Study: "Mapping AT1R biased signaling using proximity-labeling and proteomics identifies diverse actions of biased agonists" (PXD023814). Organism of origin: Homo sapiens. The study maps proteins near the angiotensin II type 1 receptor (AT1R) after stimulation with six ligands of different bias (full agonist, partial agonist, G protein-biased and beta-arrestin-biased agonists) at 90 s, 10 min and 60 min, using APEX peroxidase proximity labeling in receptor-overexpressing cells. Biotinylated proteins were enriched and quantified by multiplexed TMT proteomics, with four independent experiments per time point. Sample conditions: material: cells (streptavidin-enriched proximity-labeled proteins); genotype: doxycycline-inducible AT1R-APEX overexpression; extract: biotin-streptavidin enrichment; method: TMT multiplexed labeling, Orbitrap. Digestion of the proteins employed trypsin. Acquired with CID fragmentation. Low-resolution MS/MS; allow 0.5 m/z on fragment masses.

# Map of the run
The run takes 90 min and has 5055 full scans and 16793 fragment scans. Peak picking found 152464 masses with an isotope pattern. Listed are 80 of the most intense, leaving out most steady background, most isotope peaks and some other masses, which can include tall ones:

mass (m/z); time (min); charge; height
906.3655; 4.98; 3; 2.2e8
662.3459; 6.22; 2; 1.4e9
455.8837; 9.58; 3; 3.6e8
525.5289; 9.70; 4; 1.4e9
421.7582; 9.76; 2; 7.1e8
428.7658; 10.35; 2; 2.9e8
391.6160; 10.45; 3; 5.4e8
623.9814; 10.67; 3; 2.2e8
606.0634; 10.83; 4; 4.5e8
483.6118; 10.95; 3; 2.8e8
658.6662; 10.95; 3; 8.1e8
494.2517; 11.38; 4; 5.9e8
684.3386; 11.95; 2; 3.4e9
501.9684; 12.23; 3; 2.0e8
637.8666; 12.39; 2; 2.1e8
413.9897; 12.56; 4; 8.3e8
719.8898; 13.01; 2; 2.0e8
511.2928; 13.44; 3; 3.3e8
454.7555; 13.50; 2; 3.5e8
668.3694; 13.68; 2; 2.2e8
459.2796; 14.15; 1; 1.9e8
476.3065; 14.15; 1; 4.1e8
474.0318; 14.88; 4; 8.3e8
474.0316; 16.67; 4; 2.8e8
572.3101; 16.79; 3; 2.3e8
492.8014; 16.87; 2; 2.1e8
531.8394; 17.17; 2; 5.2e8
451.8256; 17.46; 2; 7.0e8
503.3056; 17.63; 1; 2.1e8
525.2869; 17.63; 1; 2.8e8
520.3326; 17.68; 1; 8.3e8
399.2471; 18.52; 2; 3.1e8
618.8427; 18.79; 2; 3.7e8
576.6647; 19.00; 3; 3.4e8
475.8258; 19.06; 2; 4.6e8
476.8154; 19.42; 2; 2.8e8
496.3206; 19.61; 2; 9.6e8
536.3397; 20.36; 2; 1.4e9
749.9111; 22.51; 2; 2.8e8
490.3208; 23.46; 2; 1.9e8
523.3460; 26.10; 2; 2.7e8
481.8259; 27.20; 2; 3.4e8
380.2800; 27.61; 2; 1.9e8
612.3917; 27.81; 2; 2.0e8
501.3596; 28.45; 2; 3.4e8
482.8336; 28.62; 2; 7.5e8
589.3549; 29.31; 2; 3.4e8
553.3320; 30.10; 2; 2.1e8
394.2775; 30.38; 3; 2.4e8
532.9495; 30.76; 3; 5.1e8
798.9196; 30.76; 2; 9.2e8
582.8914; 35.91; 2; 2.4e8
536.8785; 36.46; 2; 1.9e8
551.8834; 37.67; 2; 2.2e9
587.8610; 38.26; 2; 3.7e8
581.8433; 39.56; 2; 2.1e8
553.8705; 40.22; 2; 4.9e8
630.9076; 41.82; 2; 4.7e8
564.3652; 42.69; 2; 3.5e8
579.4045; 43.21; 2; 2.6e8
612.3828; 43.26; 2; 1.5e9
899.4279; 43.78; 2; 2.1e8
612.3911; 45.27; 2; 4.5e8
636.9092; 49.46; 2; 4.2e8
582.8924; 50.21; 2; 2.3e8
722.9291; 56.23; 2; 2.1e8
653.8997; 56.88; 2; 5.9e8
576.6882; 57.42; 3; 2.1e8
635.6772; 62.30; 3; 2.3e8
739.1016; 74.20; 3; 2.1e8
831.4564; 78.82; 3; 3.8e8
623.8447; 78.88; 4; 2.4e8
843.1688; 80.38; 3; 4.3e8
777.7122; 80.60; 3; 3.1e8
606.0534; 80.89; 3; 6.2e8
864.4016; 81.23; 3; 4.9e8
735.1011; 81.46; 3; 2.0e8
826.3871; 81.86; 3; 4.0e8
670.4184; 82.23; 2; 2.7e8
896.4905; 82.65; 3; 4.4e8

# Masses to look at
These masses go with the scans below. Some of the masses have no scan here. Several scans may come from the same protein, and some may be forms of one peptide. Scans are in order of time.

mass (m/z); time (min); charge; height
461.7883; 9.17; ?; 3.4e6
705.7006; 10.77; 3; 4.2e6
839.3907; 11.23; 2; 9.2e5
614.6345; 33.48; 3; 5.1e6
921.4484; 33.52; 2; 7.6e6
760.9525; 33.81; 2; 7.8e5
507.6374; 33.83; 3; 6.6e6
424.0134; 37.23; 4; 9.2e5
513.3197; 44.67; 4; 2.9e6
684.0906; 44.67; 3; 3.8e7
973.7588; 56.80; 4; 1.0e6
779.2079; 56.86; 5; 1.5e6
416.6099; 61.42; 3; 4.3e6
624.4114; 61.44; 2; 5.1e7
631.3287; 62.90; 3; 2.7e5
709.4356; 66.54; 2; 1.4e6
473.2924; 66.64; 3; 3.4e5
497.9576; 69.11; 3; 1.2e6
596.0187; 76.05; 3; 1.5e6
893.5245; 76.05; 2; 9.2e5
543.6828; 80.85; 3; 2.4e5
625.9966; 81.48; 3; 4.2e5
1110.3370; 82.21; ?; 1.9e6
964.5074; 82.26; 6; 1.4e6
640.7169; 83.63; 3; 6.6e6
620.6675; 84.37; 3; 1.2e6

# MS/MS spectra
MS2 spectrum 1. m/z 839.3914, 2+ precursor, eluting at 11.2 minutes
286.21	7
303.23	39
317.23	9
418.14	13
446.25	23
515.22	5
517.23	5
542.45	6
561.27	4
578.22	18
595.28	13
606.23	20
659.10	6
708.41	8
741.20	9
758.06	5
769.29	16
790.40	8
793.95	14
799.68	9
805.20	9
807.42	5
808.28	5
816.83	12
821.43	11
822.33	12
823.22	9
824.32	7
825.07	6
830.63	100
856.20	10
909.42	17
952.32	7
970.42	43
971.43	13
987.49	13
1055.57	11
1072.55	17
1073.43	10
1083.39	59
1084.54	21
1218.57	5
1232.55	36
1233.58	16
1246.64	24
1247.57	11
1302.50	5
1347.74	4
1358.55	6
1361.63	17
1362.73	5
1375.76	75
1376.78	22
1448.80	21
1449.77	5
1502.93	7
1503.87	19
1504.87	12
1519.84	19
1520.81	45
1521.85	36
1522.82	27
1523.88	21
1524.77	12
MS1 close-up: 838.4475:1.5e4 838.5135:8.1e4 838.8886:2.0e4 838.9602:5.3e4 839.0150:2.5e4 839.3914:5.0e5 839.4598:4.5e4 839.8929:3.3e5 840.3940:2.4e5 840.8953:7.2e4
Fragment matches:
y2 303.23
y4 595.28
y5 708.41
y6 822.33
y7 909.42
y8 1072.55
y9 1232.55
y10 1361.63
b1 317.23
b2 446.25
b3 606.23
b4 769.29
b6 970.42
b7 1083.39
b8 1246.64
b9 1375.76
y2-17 286.21
b6-18 952.32
b9-17 1358.55
a2 418.14
a8 1218.57
a9 1347.74
a3 or y4-17 578.22
y8-17 or a7 1055.57
p-18^2 830.63
b6 isotope 971.43
y8 isotope 1073.43
b7 isotope 1084.54
y9 isotope 1233.58
b8 isotope 1247.57
y10 isotope 1362.73
b9 isotope 1376.78
Peptide candidates: {"(tmt)-SEC(cam)YSNIYEQR": "99%"}

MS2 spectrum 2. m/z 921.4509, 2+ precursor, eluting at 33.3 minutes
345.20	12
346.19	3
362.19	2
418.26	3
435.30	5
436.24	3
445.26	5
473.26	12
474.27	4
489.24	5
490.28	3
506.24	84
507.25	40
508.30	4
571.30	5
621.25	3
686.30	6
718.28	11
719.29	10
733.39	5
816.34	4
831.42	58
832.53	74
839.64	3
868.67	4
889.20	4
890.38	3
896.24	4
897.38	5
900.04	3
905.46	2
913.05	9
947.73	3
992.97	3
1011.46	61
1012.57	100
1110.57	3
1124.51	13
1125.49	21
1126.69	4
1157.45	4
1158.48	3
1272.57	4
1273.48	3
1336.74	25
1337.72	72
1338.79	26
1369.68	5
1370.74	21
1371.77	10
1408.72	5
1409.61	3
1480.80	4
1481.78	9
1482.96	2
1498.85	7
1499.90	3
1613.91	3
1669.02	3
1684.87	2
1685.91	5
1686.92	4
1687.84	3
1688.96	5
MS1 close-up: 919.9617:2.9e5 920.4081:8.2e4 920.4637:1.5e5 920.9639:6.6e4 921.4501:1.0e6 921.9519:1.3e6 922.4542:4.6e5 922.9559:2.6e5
Fragment matches:
y3 435.30
y4 506.24
y5 621.25
y6 718.28
y7 831.42
y10 1272.57
y11 1369.68
b1 345.20
b2 473.26
b4 733.39
b6 1011.46
b7 1124.51
b9 1336.74
y3-17 418.26
y4-17 489.24
a2 445.26
b2 isotope 474.27
y10 isotope 1273.48
Peptide candidates: {"(tmt)-DQPYYDIPDAPYR": "99%"}

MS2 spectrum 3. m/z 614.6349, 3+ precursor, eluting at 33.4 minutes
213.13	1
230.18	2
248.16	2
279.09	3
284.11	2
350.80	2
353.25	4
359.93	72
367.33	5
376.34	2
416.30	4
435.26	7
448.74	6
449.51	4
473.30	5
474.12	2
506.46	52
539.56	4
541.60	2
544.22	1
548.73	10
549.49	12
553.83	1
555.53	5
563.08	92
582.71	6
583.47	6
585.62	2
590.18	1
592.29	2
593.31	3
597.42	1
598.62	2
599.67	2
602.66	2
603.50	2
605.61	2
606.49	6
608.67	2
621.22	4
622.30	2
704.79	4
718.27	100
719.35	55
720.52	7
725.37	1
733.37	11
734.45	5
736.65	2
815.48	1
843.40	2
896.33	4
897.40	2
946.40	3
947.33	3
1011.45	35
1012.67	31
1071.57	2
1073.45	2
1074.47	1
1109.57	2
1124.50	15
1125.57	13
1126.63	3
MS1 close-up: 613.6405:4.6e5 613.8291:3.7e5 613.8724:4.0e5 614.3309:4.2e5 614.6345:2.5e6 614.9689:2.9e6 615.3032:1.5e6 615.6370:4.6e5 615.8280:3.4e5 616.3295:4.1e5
Same neutral mass as scan 2, at another charge and at about the same time. The peaks in common include that scan's b2, b4, b6, b7, y3, y5 and y6.
Fragment matches:
y3 435.26
y5 621.22
y6 718.27
y6^2 359.93
y7^2 416.30
y8 946.40
y9 1109.57
y9^2 555.53
b2 473.30
b4 733.37
b5 896.33
b6 1011.45
b6^2 506.46
b7 1124.50
b7^2 563.08
b2 isotope 474.12
y5 isotope 622.30
y6 isotope 719.35
b4 isotope 734.45
b5 isotope 897.40
b7 isotope 1125.57
Peptide candidates: {"(tmt)-DQPYYDIPDAPYR": "99%"}

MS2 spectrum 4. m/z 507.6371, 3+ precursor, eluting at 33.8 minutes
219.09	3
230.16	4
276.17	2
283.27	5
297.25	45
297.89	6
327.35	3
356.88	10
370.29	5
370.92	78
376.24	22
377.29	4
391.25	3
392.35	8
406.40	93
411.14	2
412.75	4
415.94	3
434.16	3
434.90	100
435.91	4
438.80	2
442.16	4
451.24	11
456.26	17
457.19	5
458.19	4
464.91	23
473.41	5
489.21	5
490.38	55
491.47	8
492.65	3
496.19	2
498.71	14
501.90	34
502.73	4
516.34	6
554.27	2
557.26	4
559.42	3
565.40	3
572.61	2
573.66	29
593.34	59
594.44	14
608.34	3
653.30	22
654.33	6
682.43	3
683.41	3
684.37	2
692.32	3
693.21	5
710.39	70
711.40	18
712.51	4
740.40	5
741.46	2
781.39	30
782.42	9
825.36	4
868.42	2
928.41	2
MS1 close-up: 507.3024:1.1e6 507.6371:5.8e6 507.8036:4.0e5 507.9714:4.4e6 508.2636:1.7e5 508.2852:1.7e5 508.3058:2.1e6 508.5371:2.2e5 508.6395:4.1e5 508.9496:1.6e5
Fragment matches:
y1 376.24
y2 490.38
y3 653.30
y4 710.39
y5 781.39
y5^2 391.25
y6 928.41
y6^2 464.91
b2 456.26
b3 593.34
b3^2 297.25
b4 740.40
b4^2 370.92
b5^2 406.40
b6 868.42
b6^2 434.90
b7^2 516.34
b8^2 573.66
a3 565.40
p-18^3 501.90
y1 isotope 377.29
b2 isotope 457.19
y2 isotope 491.47
b3 isotope 594.44
y3 isotope 654.33
y4 isotope 711.40
b4 isotope 741.46
y5 isotope 782.42
Peptide candidates: {"(tmt)-ILHFAGYNK(tmt)": "99%"}

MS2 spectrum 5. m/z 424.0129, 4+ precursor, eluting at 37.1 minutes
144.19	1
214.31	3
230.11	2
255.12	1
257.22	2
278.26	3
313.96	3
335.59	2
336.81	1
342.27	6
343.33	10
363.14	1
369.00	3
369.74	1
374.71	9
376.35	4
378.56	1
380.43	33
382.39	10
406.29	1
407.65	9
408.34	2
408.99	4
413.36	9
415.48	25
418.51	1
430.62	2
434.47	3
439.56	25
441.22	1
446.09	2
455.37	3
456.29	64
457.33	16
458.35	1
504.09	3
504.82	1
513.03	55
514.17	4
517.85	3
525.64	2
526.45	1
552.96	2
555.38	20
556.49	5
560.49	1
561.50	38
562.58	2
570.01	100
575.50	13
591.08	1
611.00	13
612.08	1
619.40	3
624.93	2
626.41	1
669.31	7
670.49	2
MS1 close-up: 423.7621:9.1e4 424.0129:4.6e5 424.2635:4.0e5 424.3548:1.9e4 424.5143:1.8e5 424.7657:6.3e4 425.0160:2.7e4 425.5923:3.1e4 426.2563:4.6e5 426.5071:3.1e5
Fragment matches:
y1 376.35
y2^2 257.22
y4^2 382.39
y5^2 439.56
y6^2 513.03
y7^2 570.01
y7^3 380.43
y8^2 619.40
y8^3 413.36
b1 343.33
b2 456.29
b3 555.38
b4 669.31
b5^2 408.99
b2 isotope 457.33
b3 isotope 556.49
b4 isotope 670.49
Peptide candidates: {"(tmt)-LLVNFNHIHK(tmt)": "99%"}

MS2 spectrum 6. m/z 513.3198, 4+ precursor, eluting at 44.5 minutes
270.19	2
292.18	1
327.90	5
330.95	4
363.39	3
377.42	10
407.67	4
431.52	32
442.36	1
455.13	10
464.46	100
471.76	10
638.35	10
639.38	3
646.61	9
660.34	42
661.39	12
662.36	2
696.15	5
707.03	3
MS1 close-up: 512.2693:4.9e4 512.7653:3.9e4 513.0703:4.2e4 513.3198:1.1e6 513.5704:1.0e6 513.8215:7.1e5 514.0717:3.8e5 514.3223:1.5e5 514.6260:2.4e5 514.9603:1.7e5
Fragment matches:
y5 660.34
y5^2 330.95
y10^2 707.03
y10^3 471.76
b2 442.36
b4 638.35
b8^2 646.61
b9^2 696.15
b4 isotope 639.38
y5 isotope 661.39
Peptide candidates: {"(tmt)-VLPVPQK(tmt)AVPYPQR": "90%"}

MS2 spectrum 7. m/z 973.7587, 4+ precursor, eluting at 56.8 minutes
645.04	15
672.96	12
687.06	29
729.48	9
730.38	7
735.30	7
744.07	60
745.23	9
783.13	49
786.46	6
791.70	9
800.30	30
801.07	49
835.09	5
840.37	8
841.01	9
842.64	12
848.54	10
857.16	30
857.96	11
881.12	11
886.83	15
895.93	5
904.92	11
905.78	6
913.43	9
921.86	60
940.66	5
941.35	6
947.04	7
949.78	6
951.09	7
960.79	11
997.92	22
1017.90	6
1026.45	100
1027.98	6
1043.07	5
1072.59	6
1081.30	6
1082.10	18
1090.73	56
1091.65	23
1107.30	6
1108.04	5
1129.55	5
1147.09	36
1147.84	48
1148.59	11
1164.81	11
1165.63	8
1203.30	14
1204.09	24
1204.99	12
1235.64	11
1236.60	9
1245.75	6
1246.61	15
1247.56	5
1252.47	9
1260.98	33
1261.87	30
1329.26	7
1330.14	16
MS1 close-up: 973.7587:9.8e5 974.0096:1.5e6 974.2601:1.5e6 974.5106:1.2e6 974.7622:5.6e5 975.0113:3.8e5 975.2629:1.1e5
Fragment matches:
y12^2 645.04
y14^2 783.13
y16^2 904.92
y18^2 997.92
y19^2 1026.45
y20^2 1090.73
y21^2 1147.09
y22^2 1204.09
y23^2 1260.98
y24^2 1329.26
y24^3 886.83
b4 729.48
b5 842.64
b7 1072.59
b8 1235.64
b9^2 687.06
b10^2 744.07
b11^2 800.30
b12^2 857.16
b13^2 921.86
b17^2 1107.30
b18^2 1164.81
b8 isotope 1236.60
Peptide candidates: {"LEK(tmt)EIETYHNLLEGGQEDFESSGAGK(tmt)IGLGGR": "90%"}

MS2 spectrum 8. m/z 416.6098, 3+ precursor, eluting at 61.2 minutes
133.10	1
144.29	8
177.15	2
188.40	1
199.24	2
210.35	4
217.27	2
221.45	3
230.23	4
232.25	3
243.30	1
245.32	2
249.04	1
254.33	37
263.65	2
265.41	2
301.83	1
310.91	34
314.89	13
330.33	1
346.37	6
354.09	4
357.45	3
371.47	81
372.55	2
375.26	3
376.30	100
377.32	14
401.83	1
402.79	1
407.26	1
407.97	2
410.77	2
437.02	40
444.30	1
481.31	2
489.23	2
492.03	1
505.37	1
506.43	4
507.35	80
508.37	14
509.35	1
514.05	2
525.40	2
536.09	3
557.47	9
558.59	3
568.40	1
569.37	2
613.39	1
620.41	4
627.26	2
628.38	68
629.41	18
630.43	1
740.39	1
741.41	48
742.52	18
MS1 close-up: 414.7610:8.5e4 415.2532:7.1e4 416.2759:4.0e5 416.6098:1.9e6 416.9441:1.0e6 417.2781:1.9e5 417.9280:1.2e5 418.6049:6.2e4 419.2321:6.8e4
Fragment matches:
y1 376.30
y2 507.35
y2^2 254.33
y3 620.41
y3^2 310.91
y4^2 346.37
b3 557.47
b4 628.38
b4^2 314.89
b5 741.41
b5^2 371.47
b6^2 437.02
y1 isotope 377.32
y2 isotope 508.37
b3 isotope 558.59
b4 isotope 629.41
b5 isotope 742.52
Peptide candidates: {"(tmt)-TILALMK(tmt)": "98%"}

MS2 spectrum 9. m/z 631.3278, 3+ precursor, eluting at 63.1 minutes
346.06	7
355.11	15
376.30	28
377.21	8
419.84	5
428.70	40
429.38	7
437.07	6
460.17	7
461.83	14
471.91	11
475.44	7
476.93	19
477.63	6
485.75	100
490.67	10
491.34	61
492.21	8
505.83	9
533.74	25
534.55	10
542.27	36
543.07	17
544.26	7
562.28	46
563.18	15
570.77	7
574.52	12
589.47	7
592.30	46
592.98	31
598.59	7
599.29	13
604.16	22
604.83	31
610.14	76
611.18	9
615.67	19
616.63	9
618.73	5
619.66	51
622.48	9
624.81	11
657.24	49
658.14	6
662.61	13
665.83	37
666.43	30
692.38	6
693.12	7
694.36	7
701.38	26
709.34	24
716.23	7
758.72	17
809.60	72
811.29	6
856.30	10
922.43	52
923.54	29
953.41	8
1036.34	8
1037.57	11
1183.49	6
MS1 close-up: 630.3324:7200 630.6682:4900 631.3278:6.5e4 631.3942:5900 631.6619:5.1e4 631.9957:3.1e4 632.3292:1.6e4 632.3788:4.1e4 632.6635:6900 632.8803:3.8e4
Fragment matches:
y1 376.30
y2 491.34
y3 562.28
y4 709.34
y4^2 355.11
y5 856.30
y5^2 428.70
y6^2 485.75
y7^2 542.27
y8^2 615.67
b5 809.60
b6 922.43
b6^2 461.83
b8 1183.49
b8^2 592.30
b9^2 665.83
b10^2 701.38
b11^2 758.72
y6-17 953.41
y6-18^2 476.93
y1 isotope 377.21
y2 isotope 492.21
y3 isotope 563.18
b6 isotope 923.54
Peptide candidates: {"(tmt)-VFDAFLNM(ox)M(ox)ADK(tmt)": "99%"}

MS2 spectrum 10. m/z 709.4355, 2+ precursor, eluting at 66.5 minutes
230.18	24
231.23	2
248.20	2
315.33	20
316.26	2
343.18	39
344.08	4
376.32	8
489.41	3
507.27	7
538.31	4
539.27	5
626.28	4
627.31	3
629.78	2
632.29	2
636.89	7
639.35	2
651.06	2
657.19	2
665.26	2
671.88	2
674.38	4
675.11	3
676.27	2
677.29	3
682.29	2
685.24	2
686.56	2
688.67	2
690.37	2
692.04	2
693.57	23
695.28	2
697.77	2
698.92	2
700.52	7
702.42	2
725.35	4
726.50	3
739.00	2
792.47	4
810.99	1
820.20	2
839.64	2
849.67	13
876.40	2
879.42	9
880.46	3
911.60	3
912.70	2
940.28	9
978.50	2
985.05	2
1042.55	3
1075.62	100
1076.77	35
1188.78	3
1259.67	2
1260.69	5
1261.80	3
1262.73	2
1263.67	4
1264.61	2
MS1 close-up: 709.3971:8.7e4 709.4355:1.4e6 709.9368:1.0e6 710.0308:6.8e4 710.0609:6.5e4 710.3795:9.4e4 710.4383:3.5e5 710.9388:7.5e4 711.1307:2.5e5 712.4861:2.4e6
Fragment matches:
y1 376.32
y2 507.27
y3 693.57
y4 792.47
y5 879.42
y7 1075.62
y7^2 538.31
b1 343.18
b3 539.27
b4 626.28
b5 725.35
b6 911.60
b7 1042.55
a1 315.33
p-18^2 700.52
y5 isotope 880.46
b6 isotope 912.70
y7 isotope 1076.77
Peptide candidates: {"(tmt)-IPVSVWMK(tmt)": "99%"}

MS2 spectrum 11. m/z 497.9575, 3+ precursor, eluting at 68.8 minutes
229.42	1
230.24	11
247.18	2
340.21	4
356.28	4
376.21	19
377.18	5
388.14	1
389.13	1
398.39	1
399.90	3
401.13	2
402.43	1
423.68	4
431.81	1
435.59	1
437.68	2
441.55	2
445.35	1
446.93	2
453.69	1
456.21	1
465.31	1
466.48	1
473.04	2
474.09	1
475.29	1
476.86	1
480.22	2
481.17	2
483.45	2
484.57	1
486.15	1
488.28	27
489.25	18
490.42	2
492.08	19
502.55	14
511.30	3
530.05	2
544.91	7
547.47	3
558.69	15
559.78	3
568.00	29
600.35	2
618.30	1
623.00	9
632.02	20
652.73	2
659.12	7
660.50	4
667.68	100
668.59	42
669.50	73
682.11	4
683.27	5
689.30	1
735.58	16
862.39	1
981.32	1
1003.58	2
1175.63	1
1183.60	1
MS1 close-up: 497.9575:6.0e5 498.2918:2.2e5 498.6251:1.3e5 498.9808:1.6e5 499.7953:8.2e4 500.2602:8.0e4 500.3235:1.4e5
Fragment matches:
y1 376.21
y4^2 356.28
y5^2 399.90
b3 547.47
b7^2 502.55
b8^2 or y8^2 558.69
p-18^3 492.08
Peptide candidates: {"(tmt)-FGLFSAEIK(tmt) + a sodium ion in place of a proton (+21.982 Da) (site open)": "40%"}

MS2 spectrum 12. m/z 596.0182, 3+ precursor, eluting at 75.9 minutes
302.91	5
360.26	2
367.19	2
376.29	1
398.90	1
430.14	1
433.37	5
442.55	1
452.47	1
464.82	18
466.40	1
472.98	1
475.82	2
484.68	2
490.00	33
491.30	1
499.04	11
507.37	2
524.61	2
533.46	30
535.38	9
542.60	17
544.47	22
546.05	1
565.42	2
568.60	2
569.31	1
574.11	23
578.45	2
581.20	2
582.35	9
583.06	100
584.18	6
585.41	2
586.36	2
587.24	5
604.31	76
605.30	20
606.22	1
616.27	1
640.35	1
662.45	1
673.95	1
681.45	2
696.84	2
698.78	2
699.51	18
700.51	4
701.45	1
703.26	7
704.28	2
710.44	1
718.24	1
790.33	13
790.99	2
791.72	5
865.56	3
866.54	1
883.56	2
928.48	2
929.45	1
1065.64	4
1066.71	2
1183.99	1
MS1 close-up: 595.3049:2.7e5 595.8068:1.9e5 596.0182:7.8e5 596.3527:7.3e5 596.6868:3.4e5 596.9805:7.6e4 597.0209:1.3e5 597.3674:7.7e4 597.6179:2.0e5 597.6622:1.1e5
Fragment matches:
y5 507.37
y6 604.31
y7 703.26
y8 790.33
y11^2 544.47
b4 586.36
b5 699.51
b9^2 542.60
y6-17 587.24
y11-18^2 535.38
b7-18 865.56
b8-18^2 490.00
b9-18 1065.64
b9-18^2 533.46
b10-18^2 583.06
b8^2 or b3 499.04
y6 isotope 605.30
b5 isotope 700.51
y7 isotope 704.28
b7-18 isotope 866.54
b9-18 isotope 1066.71
Peptide candidates: {"(tmt)-VVASLPSISVPFGGAR": "99%"}

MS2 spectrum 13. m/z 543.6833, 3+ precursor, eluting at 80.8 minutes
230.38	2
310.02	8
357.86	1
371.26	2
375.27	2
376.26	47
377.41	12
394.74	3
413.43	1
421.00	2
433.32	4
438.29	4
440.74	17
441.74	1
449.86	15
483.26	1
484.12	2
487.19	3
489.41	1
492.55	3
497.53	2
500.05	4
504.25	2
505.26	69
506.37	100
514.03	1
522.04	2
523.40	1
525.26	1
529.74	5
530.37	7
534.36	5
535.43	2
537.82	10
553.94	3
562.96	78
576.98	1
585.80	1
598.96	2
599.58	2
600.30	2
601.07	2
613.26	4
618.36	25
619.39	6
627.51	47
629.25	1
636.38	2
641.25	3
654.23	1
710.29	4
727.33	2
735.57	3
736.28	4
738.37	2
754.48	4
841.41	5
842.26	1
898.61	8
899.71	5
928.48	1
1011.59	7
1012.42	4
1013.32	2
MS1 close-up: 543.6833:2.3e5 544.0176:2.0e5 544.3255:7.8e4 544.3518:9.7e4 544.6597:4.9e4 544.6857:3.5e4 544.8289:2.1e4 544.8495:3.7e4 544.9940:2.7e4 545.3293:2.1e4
Fragment matches:
y1 376.26
y2 505.26
y3 618.36
y5^2 394.74
y6^2 438.29
b4 641.25
b5 754.48
b6 841.41
b7 898.61
b7^2 449.86
b8 1011.59
b8^2 506.37
b9^2 562.96
b10^2 627.51
y2-18 487.19
b7-18^2 440.74
b9-18^2 553.94
p-18^3 537.82
y1 isotope 377.41
y3 isotope 619.39
b6 isotope 842.26
b7 isotope 899.71
b8 isotope 1012.42
Peptide candidates: {"(tmt)-VNVVLSGLLEK(tmt)": "99%"}

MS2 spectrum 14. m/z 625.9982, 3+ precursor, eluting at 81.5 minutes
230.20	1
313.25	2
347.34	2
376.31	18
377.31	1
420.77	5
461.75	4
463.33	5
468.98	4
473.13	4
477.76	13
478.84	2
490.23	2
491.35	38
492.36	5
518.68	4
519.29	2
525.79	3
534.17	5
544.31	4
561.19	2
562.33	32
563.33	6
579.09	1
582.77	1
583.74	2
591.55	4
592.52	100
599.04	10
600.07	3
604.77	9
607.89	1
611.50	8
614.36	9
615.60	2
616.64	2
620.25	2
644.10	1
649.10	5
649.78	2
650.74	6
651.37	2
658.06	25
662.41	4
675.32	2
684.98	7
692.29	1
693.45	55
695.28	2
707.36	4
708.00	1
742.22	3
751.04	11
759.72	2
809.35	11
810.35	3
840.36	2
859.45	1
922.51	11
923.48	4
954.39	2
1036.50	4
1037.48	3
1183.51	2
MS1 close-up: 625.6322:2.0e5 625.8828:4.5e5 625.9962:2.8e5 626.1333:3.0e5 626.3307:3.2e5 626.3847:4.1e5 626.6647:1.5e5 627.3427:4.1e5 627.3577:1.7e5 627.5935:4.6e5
Against scan 9, the neutral mass is about 15.99 Da lighter. Recurring here: that scan's b5, b6, b6^2, b8^2, y1, y2 and y3. Shifted by that mass, divided by the ion's charge: scan 9's b9^2 to 658.06, b11^2 to 751.04, y5 to 840.36, y5^2 to 420.77, y6^2 to 477.76.
Fragment matches:
y1 376.31
y2 491.35
y3 562.33
y5 840.36
y5^2 420.77
y6 954.39
y6^2 477.76
b4 662.41
b5 809.35
b6 922.51
b6^2 461.75
b7 1036.50
b8^2 592.52
b9^2 658.06
b11^2 751.04
y3-18 544.31
y4-18 675.32
y8-18^2 599.04
y4 or b10^2 693.45
y1 isotope 377.31
y2 isotope 492.36
b5 isotope 810.35
b6 isotope 923.48
b7 isotope 1037.48
Peptide candidates: {"(tmt)-VFDAFLNM(ox)MADK(tmt)": "99%"}

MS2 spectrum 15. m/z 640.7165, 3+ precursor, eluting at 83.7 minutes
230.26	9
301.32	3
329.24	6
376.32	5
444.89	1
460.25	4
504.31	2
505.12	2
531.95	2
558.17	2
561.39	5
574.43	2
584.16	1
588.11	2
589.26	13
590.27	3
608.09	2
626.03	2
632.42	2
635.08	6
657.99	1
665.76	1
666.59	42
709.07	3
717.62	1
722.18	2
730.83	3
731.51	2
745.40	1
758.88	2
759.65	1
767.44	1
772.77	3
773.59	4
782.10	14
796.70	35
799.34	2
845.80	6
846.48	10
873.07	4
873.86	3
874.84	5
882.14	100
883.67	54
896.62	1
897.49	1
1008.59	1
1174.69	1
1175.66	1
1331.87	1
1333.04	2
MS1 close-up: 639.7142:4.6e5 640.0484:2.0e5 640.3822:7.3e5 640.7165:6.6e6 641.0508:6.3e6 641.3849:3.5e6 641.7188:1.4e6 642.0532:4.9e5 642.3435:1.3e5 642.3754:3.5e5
Fragment matches: nothing assigned
Peptide candidates: unknown

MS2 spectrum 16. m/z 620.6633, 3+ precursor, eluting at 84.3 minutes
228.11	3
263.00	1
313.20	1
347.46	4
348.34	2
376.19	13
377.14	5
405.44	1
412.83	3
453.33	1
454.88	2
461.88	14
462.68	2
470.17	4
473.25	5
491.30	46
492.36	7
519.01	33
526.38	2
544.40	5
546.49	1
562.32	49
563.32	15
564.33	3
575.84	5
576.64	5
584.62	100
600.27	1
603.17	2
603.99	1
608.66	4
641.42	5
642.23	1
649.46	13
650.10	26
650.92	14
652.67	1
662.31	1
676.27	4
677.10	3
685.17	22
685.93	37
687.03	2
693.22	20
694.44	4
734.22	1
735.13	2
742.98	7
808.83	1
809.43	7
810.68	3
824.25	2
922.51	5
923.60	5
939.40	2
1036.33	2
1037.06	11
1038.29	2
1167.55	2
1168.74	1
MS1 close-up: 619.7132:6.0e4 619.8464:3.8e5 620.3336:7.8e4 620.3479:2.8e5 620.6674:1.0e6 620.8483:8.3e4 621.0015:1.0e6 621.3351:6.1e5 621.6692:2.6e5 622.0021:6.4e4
Against scan 14, this peptide measures about 16.00 Da lighter. The peaks in common include scan 14's b5, b6, b6^2, y1, y2 and y3. Moved by the same mass, divided by the ion's charge: scan 14's b8^2 to 584.62, b9^2 to 650.10, b11^2 to 742.98, y5^2 to 412.83.
Fragment matches:
y1 376.19
y2 491.30
y3 562.32
y5^2 412.83
y7^2 526.38
b5 809.43
b6 922.51
b6^2 461.88
b7^2 519.01
b8 1167.55
b8^2 584.62
b9^2 650.10
b10^2 685.17
b11^2 742.98
y2-18 473.25
y3-18 544.40
y4 or y10^2 693.22
y2 isotope 492.36
b8 isotope 1168.74
Peptide candidates: {"(tmt)-VFDAFLNMMADK(tmt)": "99%"}

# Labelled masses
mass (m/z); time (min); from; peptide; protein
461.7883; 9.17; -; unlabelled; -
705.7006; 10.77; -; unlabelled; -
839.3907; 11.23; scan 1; (tmt)-SEC(cam)YSNIYEQR; ZFYVE9
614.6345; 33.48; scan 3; (tmt)-DQPYYDIPDAPYR; PI4KA
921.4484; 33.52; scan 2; (tmt)-DQPYYDIPDAPYR; PI4KA
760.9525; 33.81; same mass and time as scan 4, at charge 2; (tmt)-ILHFAGYNK(tmt); PI4KA
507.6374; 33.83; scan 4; (tmt)-ILHFAGYNK(tmt); PI4KA
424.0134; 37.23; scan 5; (tmt)-LLVNFNHIHK(tmt); PI4KA
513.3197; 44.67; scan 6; (tmt)-VLPVPQK(tmt)AVPYPQR; CSN2 of Bos taurus, a contaminant
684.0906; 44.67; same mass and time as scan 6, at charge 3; (tmt)-VLPVPQK(tmt)AVPYPQR; CSN2 of Bos taurus, a contaminant
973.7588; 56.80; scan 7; LEK(tmt)EIETYHNLLEGGQEDFESSGAGK(tmt)IGLGGR; KRT9 (or a close relative), a contaminant
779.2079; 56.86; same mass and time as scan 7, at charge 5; LEK(tmt)EIETYHNLLEGGQEDFESSGAGK(tmt)IGLGGR; KRT9 (or a close relative), a contaminant
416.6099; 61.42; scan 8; (tmt)-TILALMK(tmt); ANXA11
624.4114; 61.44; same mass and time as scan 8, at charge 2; (tmt)-TILALMK(tmt); ANXA11
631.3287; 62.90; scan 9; (tmt)-VFDAFLNM(ox)M(ox)ADK(tmt); PI4KA
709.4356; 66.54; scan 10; (tmt)-IPVSVWMK(tmt); PASK
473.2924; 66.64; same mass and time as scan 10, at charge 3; (tmt)-IPVSVWMK(tmt); PASK
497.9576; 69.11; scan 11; (tmt)-FGLFSAEIK(tmt) with a sodium ion in place of a proton (+21.982 Da) (unlocalised) (only a guess); PI4KA (or a close relative), if the peptide is right
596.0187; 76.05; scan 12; (tmt)-VVASLPSISVPFGGAR; ZFYVE9
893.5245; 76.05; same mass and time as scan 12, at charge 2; (tmt)-VVASLPSISVPFGGAR; ZFYVE9
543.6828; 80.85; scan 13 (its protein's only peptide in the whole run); (tmt)-VNVVLSGLLEK(tmt); LONRF2 (rests on one peptide)
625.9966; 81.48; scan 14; (tmt)-VFDAFLNM(ox)MADK(tmt); PI4KA
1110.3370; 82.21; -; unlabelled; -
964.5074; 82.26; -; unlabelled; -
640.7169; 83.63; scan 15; unlabelled; -
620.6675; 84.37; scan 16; (tmt)-VFDAFLNMMADK(tmt); PI4KA

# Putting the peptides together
- Scans 1 and 12: 2 peptides of Zinc finger FYVE domain-containing protein 9 (ZFYVE9, O95405). These scans cover residues 513-523 and 565-580 of its 1425 residues.
- Scans 2, 3, 4, 5, 9, 14 and 16: 4 peptides of Phosphatidylinositol 4-kinase alpha (PI4KA, P42356). These scans cover residues 943-954, 971-980, 1028-1040 and 1107-1115 of its 2102 residues. Scan 11 may belong here too.